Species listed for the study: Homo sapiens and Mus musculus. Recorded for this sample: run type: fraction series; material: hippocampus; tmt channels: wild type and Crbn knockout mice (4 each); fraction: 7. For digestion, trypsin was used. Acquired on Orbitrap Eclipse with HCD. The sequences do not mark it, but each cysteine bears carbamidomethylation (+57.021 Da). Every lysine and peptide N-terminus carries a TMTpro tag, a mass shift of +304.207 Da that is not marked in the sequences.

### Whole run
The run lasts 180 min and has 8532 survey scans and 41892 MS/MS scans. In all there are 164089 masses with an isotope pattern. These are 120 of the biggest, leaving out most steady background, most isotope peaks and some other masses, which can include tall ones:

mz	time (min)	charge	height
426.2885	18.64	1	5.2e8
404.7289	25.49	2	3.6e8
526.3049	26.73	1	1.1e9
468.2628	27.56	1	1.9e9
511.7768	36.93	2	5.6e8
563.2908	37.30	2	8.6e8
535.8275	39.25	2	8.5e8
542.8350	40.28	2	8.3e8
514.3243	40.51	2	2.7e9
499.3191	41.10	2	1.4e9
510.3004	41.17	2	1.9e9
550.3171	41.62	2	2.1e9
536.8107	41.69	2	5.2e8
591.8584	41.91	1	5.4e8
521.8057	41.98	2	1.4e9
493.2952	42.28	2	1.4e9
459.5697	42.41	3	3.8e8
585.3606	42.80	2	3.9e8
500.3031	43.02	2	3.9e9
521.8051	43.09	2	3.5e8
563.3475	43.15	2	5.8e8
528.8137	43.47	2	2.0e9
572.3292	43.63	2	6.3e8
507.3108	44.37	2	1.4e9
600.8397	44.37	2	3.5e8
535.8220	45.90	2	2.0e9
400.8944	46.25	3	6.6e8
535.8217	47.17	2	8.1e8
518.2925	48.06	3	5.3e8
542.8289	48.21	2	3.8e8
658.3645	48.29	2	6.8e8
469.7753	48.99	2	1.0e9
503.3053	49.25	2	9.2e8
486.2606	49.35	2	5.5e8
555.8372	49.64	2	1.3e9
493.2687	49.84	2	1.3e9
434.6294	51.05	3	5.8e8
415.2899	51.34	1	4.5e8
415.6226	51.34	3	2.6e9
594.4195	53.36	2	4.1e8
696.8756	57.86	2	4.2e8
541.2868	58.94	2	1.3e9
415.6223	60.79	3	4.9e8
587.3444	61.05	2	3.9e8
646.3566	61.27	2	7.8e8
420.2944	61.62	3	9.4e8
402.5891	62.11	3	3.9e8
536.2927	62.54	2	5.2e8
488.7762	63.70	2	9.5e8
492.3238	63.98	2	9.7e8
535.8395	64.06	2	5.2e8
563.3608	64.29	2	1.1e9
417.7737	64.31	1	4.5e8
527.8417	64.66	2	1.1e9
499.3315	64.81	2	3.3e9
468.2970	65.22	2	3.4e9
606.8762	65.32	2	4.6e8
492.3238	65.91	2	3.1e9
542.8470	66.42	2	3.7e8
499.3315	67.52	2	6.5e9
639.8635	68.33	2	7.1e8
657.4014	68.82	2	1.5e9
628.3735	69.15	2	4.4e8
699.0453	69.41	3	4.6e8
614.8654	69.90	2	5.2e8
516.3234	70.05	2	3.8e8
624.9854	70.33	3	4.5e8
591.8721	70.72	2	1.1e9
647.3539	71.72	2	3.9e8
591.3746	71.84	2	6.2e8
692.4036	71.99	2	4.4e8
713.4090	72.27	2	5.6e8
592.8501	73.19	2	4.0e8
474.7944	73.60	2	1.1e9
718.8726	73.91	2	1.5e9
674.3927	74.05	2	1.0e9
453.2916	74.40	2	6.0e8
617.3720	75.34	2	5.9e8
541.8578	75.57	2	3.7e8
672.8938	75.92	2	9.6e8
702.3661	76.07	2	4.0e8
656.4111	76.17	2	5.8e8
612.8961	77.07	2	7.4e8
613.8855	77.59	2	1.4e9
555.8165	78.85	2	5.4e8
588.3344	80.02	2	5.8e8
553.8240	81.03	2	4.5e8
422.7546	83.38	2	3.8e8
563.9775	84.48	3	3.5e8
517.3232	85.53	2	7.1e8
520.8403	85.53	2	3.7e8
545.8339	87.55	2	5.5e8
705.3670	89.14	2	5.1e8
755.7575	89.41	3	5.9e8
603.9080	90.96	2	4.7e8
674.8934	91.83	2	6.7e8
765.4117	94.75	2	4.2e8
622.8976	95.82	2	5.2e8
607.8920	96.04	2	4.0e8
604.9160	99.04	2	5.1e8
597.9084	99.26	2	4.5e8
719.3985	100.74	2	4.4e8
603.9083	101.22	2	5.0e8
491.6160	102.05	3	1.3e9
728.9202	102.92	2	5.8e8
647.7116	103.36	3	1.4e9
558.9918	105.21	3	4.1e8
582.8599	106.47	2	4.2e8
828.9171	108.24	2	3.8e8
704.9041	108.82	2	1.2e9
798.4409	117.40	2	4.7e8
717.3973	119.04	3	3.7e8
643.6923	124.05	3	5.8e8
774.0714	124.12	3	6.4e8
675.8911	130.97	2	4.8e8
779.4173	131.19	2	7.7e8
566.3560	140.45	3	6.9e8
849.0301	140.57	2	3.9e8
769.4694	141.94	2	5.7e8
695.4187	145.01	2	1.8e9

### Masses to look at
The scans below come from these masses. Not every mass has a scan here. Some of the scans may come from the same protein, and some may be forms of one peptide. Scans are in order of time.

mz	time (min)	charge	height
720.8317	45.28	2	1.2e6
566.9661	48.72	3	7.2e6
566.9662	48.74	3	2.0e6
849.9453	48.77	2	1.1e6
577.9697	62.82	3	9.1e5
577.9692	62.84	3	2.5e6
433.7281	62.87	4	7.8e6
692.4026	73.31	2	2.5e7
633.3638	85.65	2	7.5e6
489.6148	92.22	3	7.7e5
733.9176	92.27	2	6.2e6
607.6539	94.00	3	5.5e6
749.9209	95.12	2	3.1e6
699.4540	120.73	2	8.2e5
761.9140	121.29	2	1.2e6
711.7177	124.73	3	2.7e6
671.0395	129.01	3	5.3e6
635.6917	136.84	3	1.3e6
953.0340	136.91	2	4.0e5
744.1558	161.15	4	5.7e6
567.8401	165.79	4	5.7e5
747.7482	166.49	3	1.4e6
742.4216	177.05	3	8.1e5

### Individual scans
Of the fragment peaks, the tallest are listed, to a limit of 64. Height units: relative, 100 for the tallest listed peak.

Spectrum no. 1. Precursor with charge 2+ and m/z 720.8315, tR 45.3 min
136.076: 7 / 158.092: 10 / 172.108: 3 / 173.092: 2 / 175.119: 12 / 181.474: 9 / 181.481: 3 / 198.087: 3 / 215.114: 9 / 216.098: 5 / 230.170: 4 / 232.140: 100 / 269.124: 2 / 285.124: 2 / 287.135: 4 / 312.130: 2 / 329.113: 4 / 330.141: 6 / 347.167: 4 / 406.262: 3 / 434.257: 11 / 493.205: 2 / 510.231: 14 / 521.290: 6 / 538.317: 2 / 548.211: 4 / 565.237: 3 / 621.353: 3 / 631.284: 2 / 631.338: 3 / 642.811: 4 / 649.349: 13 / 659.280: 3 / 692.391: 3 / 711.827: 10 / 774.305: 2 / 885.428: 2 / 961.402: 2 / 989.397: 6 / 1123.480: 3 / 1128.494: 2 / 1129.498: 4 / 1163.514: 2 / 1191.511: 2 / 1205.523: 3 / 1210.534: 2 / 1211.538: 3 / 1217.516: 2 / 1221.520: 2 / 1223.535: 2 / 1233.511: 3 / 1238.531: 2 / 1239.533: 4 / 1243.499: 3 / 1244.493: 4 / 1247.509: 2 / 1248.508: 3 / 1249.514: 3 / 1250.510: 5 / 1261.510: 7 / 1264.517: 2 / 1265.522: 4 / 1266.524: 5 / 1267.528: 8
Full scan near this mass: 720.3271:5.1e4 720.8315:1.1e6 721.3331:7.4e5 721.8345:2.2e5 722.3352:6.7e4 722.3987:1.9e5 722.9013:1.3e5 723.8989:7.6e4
Marked peaks: none
Peptide matches: none found

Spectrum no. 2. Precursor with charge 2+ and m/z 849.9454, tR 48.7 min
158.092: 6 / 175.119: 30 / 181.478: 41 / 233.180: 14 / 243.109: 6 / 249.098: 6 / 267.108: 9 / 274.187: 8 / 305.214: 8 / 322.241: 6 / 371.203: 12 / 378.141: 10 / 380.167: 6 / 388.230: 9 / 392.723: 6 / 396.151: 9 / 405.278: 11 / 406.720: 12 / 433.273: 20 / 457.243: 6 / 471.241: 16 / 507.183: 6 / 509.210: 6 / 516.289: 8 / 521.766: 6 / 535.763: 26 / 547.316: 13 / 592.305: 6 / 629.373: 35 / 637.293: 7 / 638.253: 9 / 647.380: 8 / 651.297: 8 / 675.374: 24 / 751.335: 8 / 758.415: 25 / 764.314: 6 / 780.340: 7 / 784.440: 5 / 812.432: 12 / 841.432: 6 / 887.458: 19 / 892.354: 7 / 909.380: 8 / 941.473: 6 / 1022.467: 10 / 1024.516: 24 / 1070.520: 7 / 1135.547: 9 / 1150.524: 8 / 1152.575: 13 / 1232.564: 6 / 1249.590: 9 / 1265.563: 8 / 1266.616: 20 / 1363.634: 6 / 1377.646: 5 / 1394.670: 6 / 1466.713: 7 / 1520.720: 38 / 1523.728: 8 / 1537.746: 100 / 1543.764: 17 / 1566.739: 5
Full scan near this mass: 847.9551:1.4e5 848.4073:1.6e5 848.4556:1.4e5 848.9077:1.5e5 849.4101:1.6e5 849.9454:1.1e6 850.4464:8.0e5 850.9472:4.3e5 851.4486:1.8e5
Marked peaks:
158.092: y1-17
175.119: y1
243.109: int NQ
249.098: int HE-18
267.108: int HE
274.187: y2
305.214: whole tag
371.203: y3-17
378.141: int HEE-18
380.167: int NQH
388.230: y3
396.151: int HEE
405.278: a1
433.273: b1
471.241: b5^2+
509.210: int NQHE
516.289: y4
535.763: b6^2+
547.316: b2
592.305: b7^2+
629.373: y5
647.380: a3
675.374: b3
758.415: y6
784.440: a4
812.432: b4
841.432: precursor-17^2+
887.458: y7
941.473: b5
1024.516: y8
1070.520: b6
1135.547: y9-17
1152.575: y9
1249.590: y10-17
1266.616: y10
Peptide matches:
1. QNQHEELQNVR | high, 99%
Protein: Atlastin-2 (Atl2, Q6PA06)

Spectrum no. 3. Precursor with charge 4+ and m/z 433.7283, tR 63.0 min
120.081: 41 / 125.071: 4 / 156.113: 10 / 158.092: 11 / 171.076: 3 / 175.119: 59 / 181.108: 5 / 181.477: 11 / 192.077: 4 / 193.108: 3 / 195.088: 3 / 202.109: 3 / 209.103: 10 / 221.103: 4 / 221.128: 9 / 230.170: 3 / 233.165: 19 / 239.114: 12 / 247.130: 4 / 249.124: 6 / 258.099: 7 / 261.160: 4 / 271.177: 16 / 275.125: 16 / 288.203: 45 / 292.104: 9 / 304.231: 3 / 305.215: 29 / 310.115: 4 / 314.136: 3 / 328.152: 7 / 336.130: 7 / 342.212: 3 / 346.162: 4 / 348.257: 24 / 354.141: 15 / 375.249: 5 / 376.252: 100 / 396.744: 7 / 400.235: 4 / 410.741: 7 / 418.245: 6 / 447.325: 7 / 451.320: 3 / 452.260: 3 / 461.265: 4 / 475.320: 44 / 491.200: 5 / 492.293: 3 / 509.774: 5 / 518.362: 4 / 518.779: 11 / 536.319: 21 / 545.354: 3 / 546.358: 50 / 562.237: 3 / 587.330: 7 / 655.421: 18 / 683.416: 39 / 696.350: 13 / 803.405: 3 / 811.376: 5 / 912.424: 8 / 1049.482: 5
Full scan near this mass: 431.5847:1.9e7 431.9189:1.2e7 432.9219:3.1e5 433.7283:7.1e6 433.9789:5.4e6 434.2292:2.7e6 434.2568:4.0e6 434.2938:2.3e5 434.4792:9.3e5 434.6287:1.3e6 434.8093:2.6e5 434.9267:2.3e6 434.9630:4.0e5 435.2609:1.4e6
Marked peaks:
120.081: Imm-F
158.092: y1-17
175.119: y1
181.108: int AH-28
209.103: int AH
221.103: int HT-18
221.128: int TF-28
233.165: int FI-28
239.114: int HT
247.130: int HH-28
249.124: int TF
261.160: int FI
271.177: y2-17
275.125: int HH
288.203: y2
305.215: whole tag
336.130: int HTD-18
342.212: b4^2+
346.162: int AHH
348.257: a1
354.141: int HTD
376.252: b1
410.741: b5^2+
418.245: y3-17
447.325: a2
452.260: b6-18^2+
461.265: b6^2+
475.320: b2
491.200: int HHTD
509.774: b7-18^2+
518.362: a3
518.779: b7^2+
536.319: y4
546.358: b3
655.421: a4
683.416: b4
696.350: y5
811.376: y6
912.424: y7
1049.482: y8
Peptide matches:
1. AVAHHTDCTFIR | high, 99%
Protein: 26S proteasome regulatory subunit 8 (Psmc5, P62196)

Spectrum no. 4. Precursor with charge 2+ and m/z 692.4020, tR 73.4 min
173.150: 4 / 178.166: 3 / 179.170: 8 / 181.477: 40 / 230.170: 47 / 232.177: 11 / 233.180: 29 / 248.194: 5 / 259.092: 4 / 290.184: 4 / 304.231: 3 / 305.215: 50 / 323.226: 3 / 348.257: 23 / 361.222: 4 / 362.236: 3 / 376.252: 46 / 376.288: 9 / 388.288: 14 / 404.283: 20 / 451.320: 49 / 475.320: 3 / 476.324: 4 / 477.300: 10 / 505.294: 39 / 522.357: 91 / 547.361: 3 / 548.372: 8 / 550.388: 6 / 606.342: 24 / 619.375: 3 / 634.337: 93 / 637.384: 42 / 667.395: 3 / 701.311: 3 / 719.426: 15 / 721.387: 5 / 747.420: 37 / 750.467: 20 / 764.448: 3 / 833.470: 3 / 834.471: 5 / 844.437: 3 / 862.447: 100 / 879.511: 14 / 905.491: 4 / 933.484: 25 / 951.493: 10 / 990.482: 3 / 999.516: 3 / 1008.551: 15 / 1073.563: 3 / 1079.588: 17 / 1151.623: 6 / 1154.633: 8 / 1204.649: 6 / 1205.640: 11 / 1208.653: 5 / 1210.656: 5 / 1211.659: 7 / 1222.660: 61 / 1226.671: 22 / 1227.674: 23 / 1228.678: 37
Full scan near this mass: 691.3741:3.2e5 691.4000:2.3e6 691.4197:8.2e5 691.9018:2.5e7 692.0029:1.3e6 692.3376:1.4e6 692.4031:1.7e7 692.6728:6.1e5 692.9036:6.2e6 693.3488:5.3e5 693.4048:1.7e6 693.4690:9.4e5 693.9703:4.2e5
Marked peaks:
259.092: int EE
305.215: whole tag
348.257: a1
376.252: b1
451.320: y1
477.300: a2
505.294: b2
522.357: y2
606.342: a3
619.375: y3-18
634.337: b3
637.384: y3
719.426: a4
747.420: b4
750.467: y4
844.437: b5-18
862.447: b5
879.511: y5
905.491: a6
933.484: b6
1008.551: y6
Peptide matches:
1. AEEIDAK | high, 99%
Protein: V-type proton ATPase subunit E 1 (Atp6v1e1, P50518) (or a close relative)

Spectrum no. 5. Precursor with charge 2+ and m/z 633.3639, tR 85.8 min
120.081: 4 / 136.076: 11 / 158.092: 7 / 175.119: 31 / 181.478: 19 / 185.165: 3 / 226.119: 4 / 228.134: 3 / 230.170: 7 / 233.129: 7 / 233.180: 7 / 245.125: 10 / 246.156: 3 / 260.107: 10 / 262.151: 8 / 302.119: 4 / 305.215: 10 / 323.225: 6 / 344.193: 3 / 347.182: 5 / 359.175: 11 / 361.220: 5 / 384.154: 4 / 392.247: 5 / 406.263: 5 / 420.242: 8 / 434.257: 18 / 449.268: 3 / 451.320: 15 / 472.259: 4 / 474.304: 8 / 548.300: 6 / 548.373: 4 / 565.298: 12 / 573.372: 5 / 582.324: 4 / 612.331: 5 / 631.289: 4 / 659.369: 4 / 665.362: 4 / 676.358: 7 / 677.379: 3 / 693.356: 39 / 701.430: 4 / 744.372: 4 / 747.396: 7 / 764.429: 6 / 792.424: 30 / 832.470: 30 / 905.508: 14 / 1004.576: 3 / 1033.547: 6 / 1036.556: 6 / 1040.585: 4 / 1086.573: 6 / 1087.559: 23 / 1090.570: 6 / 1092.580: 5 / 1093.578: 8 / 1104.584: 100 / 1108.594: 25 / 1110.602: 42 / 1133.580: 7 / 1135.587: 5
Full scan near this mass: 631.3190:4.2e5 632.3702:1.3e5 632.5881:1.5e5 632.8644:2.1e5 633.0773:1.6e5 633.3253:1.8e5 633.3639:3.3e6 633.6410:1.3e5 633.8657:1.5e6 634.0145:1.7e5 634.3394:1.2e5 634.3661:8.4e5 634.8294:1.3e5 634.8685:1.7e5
Marked peaks:
158.092: y1-17
175.119: y1
245.125: y2-17
262.151: y2
305.215: whole tag
344.193: y3-17
359.175: int MQV
361.220: y3
406.263: a1
434.257: b1
472.259: int MQVL
474.304: y4
565.298: b2
573.372: y5
665.362: a3
693.356: b3
701.430: y6
764.429: a4
792.424: b4
832.470: y7
905.508: b5
1004.576: b6
Peptide matches:
1. EMQVLVSR | high, 99%
Protein: Bcl-2-like protein 1 (Bcl2l1, Q64373)

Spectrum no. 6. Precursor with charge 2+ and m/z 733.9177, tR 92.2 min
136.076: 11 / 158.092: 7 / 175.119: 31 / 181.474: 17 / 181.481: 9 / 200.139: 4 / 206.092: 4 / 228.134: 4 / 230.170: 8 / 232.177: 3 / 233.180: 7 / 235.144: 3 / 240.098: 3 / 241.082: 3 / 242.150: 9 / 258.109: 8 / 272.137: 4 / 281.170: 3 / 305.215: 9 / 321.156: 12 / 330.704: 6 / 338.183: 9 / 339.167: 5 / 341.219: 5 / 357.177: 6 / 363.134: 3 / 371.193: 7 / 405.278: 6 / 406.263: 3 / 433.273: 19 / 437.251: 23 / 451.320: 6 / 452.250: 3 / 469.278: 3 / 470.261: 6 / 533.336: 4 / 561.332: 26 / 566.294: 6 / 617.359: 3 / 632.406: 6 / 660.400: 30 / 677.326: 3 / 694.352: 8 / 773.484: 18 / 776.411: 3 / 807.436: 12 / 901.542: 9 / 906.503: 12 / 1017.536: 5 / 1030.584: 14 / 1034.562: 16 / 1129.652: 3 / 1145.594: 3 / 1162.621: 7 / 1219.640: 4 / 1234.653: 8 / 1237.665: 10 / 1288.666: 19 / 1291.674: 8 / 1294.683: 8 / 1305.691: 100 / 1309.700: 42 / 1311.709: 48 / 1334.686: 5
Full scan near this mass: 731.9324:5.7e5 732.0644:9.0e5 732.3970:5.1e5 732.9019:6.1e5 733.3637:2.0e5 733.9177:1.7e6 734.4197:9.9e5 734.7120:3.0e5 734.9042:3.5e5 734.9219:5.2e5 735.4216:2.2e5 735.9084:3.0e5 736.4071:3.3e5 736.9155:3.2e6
Marked peaks:
136.076: Imm-Y
158.092: y1-17
175.119: y1
200.139: int QV-28
228.134: int QV
240.098: int QE-18
242.150: int LQ
258.109: int QE
305.215: whole tag
321.156: y2-17
338.183: y2
339.167: y5-17^2+
341.219: int QVL
357.177: int QEV
371.193: int LQE
405.278: a1
433.273: b1
437.251: y3
469.278: int QVLQ
470.261: int VLQE
533.336: a2
561.332: b2
566.294: y4
632.406: a3
660.400: b3
677.326: y5-17
694.352: y5
773.484: b4
807.436: y6
901.542: b5
906.503: y7
1017.536: y8-17
1030.584: b6
1034.562: y8
1129.652: b7
Peptide matches:
1. QQVLQEVYR | high, 99%
Protein: Arsenite methyltransferase (As3mt, Q91WU5)

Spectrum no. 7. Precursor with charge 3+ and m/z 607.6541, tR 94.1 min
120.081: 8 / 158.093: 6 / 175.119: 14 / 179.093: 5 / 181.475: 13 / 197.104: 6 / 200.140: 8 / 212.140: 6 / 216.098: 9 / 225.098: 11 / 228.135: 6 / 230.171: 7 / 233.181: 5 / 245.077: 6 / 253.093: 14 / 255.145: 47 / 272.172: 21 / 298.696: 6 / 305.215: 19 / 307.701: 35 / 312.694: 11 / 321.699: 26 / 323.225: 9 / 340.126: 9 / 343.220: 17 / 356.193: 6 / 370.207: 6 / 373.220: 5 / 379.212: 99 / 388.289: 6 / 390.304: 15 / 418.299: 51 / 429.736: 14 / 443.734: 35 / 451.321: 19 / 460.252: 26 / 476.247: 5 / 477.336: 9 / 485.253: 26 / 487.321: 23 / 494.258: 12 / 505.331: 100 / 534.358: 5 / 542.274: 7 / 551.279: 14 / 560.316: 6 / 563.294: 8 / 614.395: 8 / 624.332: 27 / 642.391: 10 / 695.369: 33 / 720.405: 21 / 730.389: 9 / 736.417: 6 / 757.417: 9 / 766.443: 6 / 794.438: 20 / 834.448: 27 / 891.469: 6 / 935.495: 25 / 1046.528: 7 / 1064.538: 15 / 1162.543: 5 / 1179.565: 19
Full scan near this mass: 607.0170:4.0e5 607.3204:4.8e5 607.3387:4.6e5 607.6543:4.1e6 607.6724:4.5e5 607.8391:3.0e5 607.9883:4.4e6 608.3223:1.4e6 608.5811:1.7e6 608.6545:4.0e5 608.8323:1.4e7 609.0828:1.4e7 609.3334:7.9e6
Marked peaks:
120.081: Imm-F
158.093: y1-17
175.119: y1
197.104: int SH-28
200.140: int NI-28
216.098: int TN
225.098: int SH
228.135: int NI
245.077: int DE
253.093: int HD
255.145: y2-17
272.172: y2
305.215: whole tag
312.694: b3-18^2+
321.699: b3^2+
340.126: int SHD
356.193: y3-17
370.207: b4-18^2+
373.220: y3
379.212: b4^2+
390.304: a1
418.299: b1
443.734: b5^2+
460.252: y4
476.247: int TNIF
477.336: a2
485.253: b6-18^2+
487.321: b2-18
494.258: b6^2+
505.331: b2
542.274: b7-18^2+
551.279: b7^2+
614.395: a3
642.391: b3
720.405: y6
757.417: b4
834.448: y7
935.495: y8
1046.528: y9-18
1064.538: y9
1162.543: y10-17
1179.565: y10
Peptide matches:
1. LSHDETNIFSTPR | high, 99%
Protein: Probable G-protein coupled receptor 162 (Gpr162, Q3UN16)

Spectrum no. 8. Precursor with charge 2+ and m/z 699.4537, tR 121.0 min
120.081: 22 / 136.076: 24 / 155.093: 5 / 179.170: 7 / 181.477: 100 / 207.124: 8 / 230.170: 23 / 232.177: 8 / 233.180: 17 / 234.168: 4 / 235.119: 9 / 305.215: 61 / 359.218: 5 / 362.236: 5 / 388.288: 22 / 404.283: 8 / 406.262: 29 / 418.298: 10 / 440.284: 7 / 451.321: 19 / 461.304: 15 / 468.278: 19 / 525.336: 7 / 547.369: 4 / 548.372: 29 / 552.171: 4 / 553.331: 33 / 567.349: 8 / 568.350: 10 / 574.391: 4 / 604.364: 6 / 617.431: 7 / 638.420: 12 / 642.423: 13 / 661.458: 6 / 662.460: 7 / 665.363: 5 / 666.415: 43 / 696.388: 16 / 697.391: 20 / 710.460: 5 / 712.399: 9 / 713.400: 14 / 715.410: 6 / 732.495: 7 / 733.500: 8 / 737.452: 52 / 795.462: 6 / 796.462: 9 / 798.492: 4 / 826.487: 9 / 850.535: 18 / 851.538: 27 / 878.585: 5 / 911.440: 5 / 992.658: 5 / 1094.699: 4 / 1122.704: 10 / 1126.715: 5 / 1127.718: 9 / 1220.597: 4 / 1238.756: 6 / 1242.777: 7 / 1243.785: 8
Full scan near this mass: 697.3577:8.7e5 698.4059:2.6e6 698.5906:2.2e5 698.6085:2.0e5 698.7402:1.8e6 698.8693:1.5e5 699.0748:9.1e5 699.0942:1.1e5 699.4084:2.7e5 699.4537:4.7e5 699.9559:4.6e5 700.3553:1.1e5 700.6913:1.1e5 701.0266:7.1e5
Marked peaks:
120.081: Imm-F
305.215: whole tag
406.262: b1
451.321: y1
525.336: a2
548.372: y2
553.331: b2
661.458: y3
737.452: b4
850.535: b5
Peptide matches:
1. TFALLPK | low, 60%
2. TFLALPK | very low, 35%
Protein: Prrg1 protein (Prrg1, Q0P661), if the peptide is right

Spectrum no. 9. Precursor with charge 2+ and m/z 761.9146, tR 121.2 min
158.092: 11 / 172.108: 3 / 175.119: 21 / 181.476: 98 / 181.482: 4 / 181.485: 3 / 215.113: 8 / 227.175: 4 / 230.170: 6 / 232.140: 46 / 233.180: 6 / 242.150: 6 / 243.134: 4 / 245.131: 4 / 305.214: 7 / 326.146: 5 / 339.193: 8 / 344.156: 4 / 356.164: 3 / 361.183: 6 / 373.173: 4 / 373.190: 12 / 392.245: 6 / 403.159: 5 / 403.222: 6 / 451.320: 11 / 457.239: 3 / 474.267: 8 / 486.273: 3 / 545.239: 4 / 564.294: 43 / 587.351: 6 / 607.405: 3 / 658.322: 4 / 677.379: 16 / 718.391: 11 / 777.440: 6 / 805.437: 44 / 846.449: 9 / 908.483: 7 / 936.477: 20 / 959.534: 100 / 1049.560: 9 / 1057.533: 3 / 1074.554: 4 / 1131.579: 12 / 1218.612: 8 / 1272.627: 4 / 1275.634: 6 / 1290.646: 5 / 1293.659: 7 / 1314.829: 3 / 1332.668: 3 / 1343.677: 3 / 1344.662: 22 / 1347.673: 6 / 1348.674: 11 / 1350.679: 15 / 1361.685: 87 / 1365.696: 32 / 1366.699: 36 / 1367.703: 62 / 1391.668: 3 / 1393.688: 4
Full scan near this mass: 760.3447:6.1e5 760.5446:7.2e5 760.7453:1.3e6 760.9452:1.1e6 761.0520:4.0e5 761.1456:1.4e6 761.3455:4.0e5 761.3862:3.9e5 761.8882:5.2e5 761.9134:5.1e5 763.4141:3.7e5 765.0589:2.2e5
Marked peaks:
158.092: y1-17
175.119: y1
215.113: y2-17
227.175: int LL
232.140: y2
242.150: int IQ
243.134: int LE
245.131: int ML
305.214: whole tag
344.156: y3-17
361.183: y3
373.190: int IQM
392.245: b1
457.239: y4-17
474.267: y4
486.273: int IQML
564.294: b3
587.351: y5
677.379: b4
718.391: y6
777.440: a5
805.437: b5
846.449: y7
908.483: a6
936.477: b6
959.534: y8
1049.560: b7
1057.533: y9-17
1074.554: y9
1131.579: y10
Peptide matches:
1. SGDIQMLLEGR | high, 99%
Protein: Junctophilin-3 (Jph3, Q9ET77)

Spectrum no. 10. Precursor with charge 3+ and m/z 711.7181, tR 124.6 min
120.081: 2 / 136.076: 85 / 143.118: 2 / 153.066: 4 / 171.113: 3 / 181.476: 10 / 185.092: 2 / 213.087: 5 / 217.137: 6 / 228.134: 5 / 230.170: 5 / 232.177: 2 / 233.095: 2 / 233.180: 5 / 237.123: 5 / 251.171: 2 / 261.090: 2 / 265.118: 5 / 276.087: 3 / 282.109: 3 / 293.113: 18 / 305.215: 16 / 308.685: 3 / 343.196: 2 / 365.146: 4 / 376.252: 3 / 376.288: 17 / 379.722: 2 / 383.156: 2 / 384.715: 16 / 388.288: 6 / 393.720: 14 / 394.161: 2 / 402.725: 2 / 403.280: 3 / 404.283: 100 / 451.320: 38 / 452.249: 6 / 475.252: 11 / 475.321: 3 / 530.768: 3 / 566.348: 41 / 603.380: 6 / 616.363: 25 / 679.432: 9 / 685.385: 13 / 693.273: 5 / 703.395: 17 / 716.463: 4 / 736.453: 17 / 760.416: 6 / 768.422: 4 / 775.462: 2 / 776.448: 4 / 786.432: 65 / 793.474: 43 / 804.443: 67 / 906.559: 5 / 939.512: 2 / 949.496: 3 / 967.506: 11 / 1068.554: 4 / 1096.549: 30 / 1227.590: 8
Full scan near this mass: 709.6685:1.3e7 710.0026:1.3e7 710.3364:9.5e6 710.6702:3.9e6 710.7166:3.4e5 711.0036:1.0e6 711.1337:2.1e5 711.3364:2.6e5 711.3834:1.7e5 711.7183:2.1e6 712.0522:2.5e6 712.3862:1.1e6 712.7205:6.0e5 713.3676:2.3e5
Marked peaks:
136.076: Imm-Y
143.118: int IG-28
171.113: int IG
185.092: int PD-28
213.087: int PD
228.134: int IGG
233.095: int EM-28
237.123: int TY-28
261.090: int EM
265.118: int TY
293.113: int YE
305.215: whole tag
376.288: a1
394.161: int TYE
404.283: b1
451.320: y1
566.348: y2
616.363: b3
679.432: y3
685.385: b4-18
693.273: int PDSTYE
703.395: b4
736.453: y4
775.462: y5-18
776.448: y5-17
786.432: b5-18
793.474: y5
804.443: b5
906.559: y6
939.512: a6
949.496: b6-18
967.506: b6
1068.554: a7
1096.549: b7
1227.590: b8
Peptide matches:
1. VPDSTYEMIGGLDK | high, 99%
Protein: 26S proteasome regulatory subunit 8 (Psmc5, P62196)

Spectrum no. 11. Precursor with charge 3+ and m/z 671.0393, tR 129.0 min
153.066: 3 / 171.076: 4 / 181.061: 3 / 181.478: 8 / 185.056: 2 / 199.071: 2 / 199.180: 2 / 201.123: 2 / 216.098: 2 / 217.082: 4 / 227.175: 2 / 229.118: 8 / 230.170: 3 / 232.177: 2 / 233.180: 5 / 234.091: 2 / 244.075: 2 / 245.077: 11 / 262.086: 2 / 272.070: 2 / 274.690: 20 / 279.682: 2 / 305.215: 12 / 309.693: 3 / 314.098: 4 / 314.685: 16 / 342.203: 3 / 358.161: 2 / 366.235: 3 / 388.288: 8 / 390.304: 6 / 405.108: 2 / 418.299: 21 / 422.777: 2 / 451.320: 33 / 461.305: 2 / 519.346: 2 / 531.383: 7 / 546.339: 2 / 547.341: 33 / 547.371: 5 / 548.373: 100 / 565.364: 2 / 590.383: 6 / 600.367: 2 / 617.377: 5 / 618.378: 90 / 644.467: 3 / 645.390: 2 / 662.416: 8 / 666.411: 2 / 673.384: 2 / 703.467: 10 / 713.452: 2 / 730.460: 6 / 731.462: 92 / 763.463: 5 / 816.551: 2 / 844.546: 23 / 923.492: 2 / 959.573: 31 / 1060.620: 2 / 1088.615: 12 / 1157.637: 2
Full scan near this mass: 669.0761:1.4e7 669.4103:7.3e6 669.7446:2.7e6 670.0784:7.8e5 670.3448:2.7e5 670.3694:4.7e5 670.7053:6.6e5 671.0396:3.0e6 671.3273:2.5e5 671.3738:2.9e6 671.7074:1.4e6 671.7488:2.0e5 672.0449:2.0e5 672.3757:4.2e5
Marked peaks:
199.180: int LL-28
201.123: int LD-28
216.098: int TN
217.082: int DE-28
227.175: int LL
229.118: int LD
234.091: int CT-28
244.075: int CT-18
245.077: int DE
262.086: int CT
274.690: y2^2+
305.215: whole tag
342.203: int LLD
358.161: int LDE
390.304: a1
405.108: int DEC
418.299: b1
451.320: y1
519.346: a2
547.341: b2
548.373: y2
590.383: a3
600.367: b3-18
618.378: b3
645.390: y3-17
662.416: y3
703.467: a4
713.452: b4-18
731.462: b4
763.463: y4
816.551: a5
844.546: b5
923.492: y5
959.573: b6
1060.620: a7
1088.615: b7
Peptide matches:
1. LEALLDECTNPK | high, 99%
Protein: Divergent protein kinase domain 2A (Dipk2a, Q3USZ8)

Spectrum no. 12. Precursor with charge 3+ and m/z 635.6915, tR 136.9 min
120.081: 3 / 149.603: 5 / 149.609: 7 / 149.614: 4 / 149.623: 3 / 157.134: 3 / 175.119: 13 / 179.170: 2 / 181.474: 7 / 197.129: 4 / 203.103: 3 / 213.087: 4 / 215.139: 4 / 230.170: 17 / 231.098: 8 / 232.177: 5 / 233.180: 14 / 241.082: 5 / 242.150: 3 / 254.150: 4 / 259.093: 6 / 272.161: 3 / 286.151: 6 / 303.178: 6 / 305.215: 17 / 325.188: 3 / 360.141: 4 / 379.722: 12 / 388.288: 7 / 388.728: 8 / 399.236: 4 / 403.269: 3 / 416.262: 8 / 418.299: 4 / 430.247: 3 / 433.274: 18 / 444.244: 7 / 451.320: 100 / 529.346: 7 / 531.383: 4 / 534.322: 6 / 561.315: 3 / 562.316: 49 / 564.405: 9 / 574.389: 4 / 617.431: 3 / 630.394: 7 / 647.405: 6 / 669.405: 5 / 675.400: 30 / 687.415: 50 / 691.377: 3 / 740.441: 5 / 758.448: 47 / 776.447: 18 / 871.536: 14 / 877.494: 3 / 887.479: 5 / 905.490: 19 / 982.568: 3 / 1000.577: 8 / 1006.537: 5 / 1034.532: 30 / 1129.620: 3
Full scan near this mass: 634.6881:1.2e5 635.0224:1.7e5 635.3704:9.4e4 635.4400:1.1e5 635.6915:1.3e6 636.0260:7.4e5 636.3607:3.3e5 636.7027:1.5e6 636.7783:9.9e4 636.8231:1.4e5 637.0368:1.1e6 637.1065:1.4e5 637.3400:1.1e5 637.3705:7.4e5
Marked peaks:
175.119: y1
197.129: int LT-18
203.103: int TE-28
213.087: int TE-18
215.139: int LT
231.098: int TE
241.082: int EE-18
242.150: int LQ
254.150: int GTI-18
259.093: int EE
272.161: int GTI
286.151: y2-17
303.178: y2
305.215: whole tag
360.141: int TEE
399.236: y3-17
416.262: y3
433.274: b1
529.346: y4
534.322: a2
562.316: b2
630.394: y5
647.405: a3
669.405: y6-18
675.400: b3
687.415: y6
740.441: y7-18
758.448: y7
776.447: b4
871.536: y8
877.494: a5
887.479: b5-18
905.490: b5
982.568: y9-18
1000.577: y9
1006.537: a6
1034.532: b6
1129.620: y10
Peptide matches:
1. QELTEELAGTILQR | high, 99%
Protein: Rab effector MyRIP (Myrip, Q8K3I4)

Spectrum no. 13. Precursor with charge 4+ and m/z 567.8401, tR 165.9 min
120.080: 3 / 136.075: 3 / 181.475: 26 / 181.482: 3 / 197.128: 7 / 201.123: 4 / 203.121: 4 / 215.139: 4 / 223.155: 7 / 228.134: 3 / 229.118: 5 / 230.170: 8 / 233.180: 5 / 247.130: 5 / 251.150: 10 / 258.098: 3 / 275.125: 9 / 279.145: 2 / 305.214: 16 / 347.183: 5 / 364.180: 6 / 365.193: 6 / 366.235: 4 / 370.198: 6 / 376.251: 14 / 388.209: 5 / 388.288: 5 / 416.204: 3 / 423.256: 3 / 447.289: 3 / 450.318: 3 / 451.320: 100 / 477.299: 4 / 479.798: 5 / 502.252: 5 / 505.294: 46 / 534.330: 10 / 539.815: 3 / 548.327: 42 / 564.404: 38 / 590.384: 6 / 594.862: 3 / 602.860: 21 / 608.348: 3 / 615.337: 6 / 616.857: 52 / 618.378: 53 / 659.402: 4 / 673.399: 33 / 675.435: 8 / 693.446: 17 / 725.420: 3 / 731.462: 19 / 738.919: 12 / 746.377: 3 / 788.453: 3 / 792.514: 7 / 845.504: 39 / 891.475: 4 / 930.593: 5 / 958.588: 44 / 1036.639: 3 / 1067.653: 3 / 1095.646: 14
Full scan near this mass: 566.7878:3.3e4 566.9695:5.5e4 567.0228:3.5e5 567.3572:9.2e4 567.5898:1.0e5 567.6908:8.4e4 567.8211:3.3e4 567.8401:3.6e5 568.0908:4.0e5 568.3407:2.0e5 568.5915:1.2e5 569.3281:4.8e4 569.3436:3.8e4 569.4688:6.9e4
Marked peaks:
201.123: int VE-28
223.155: int IH-28
228.134: int IN
229.118: int VE
247.130: int HH-28
251.150: int IH
275.125: int HH
305.214: whole tag
365.193: int NIH
376.251: b1
388.209: int IHH
451.320: y1
477.299: a2
502.252: int NIHH
505.294: b2
539.815: b7-17^2+
548.327: b7^2+
564.404: y2
590.384: a3
608.348: b8-17^2+
616.857: b8^2+
618.378: b3
673.399: b9^2+
675.435: y3-18
693.446: y3
731.462: b4
738.919: b10^2+
788.453: b11^2+
792.514: y4
845.504: b5
930.593: a6
958.588: b6
1036.639: y6
1067.653: a7
1095.646: b7
Peptide matches:
1. AELINIHHLMVELK | high, 99%
Protein: Vacuolar protein sorting-associated protein 52 homolog (Vps52, Q8C754)

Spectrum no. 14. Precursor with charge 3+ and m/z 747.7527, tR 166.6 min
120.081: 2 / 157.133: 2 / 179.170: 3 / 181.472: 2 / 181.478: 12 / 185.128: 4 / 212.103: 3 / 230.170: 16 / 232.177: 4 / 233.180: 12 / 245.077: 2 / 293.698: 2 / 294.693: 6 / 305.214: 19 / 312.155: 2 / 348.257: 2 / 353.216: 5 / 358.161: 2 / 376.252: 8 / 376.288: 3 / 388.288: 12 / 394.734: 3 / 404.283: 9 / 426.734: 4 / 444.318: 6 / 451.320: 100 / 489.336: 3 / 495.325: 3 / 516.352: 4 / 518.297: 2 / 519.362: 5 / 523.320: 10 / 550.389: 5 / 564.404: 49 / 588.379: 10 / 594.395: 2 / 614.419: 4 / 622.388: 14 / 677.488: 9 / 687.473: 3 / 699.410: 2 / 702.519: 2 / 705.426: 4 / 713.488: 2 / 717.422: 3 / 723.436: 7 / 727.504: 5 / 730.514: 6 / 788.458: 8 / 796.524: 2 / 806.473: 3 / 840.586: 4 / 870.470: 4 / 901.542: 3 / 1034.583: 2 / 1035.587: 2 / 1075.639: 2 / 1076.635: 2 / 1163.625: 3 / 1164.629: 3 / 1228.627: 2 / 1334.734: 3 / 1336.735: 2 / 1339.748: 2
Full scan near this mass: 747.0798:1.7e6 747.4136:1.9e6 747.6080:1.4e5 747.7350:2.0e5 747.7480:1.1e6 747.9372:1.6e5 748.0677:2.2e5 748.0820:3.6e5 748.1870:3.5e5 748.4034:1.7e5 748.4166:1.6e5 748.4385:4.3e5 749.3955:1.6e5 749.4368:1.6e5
Marked peaks:
120.081: Imm-F
157.133: int LA-28
185.128: int LA
245.077: int DE
294.693: y2^2+
305.214: whole tag
348.257: a1
358.161: int LDE
376.252: b1
394.734: y4^2+
451.320: y1
495.325: a2
523.320: b2
588.379: y2
594.395: a3
622.388: b3
699.410: y3-18
705.426: b4-18
717.422: y3
723.436: b4
788.458: y4
806.473: b5-64
870.470: b5
901.542: y5
1034.583: b7-64
1035.587: b7-64 iso1
1163.625: b8-64
1164.629: b8-64 iso1
Peptide matches:
1. AFVTM(ox)LDELLAEHK | high, 99%
Protein: Cytochrome P450 (Cyp2d22, Q9JKY7)

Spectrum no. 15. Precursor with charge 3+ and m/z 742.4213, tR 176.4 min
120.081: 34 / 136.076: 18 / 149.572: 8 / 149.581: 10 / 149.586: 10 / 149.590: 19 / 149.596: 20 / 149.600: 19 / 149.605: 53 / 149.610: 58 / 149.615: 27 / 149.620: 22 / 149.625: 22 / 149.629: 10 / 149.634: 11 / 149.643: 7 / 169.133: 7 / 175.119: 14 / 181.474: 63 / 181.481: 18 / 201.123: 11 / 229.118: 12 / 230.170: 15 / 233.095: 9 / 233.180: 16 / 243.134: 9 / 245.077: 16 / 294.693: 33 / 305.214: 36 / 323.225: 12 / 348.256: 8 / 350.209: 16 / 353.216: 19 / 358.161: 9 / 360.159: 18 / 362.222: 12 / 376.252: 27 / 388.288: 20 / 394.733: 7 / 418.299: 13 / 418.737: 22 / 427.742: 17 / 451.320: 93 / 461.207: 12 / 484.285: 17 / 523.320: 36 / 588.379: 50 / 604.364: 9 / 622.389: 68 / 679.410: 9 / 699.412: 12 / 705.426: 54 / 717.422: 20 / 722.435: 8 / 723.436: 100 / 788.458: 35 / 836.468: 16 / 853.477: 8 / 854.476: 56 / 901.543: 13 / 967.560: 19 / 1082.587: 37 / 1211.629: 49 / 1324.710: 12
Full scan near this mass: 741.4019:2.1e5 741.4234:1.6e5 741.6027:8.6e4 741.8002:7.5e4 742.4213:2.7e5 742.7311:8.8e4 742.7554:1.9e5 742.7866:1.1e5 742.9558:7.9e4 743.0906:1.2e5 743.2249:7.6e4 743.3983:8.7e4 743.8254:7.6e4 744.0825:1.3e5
Compared with scan 14, the neutral mass is about 15.99 Da lighter. Recurring here: scan 14's b4, y1, y2, y2^2+, y3, y4, y4^2+ and y5. Shifted by that mass: that scan's b5 to 854.476.
Marked peaks:
120.081: Imm-F
201.123: int VT
229.118: int LD
233.095: int TM
243.134: int EL
245.077: int DE
294.693: y2^2+
305.214: whole tag
348.256: a1
350.209: y3-18^2+
358.161: int LDE
360.159: int MLD
376.252: b1
394.733: y4^2+
451.320: y1
461.207: int TMLD
523.320: b2
588.379: y2
622.389: b3
699.412: y3-18
705.426: b4-18
717.422: y3
723.436: b4
788.458: y4
836.468: b5-18
854.476: b5
901.543: y5
967.560: b6
1082.587: b7
1211.629: b8
1324.710: b9
Peptide matches:
1. AFVTMLDELLAEHK | high, 99%
Protein: Cytochrome P450 (Cyp2d22, Q9JKY7)

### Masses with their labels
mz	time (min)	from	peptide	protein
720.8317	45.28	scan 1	no label	-
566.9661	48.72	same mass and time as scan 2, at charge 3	QNQHEELQNVR	Atl2
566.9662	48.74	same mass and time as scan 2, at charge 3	QNQHEELQNVR	Atl2
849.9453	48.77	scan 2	QNQHEELQNVR	Atl2
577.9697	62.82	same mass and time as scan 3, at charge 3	AVAHHTDCTFIR	Psmc5
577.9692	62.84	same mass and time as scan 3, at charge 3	AVAHHTDCTFIR	Psmc5
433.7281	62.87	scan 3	AVAHHTDCTFIR	Psmc5
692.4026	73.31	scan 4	AEEIDAK	Atp6v1e1 (or a close relative)
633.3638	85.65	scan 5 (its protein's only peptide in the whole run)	EMQVLVSR	Bcl2l1 (rests on one peptide)
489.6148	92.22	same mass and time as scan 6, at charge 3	QQVLQEVYR	As3mt
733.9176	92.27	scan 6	QQVLQEVYR	As3mt
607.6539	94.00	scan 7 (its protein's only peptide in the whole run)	LSHDETNIFSTPR	Gpr162 (rests on one peptide)
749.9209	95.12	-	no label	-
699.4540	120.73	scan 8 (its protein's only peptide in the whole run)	TFALLPK (uncertain)	Prrg1, if the peptide is right (rests on one peptide)
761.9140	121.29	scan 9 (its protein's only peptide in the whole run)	SGDIQMLLEGR	Jph3 (rests on one peptide)
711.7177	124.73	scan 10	VPDSTYEMIGGLDK	Psmc5
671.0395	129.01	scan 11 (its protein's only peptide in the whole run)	LEALLDECTNPK	Dipk2a (rests on one peptide)
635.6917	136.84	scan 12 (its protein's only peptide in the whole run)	QELTEELAGTILQR	Myrip (rests on one peptide)
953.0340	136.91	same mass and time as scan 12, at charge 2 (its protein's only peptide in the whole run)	QELTEELAGTILQR	Myrip (rests on one peptide)
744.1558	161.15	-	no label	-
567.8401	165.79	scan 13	AELINIHHLMVELK	Vps52
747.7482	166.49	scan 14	AFVTM(ox)LDELLAEHK	Cyp2d22
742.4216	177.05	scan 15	AFVTMLDELLAEHK	Cyp2d22

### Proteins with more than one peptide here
- Scans 3 and 10: 2 peptides of 26S proteasome regulatory subunit 8 (Psmc5, P62196). These scans cover residues 143-156 and 202-213 of its 406 residues.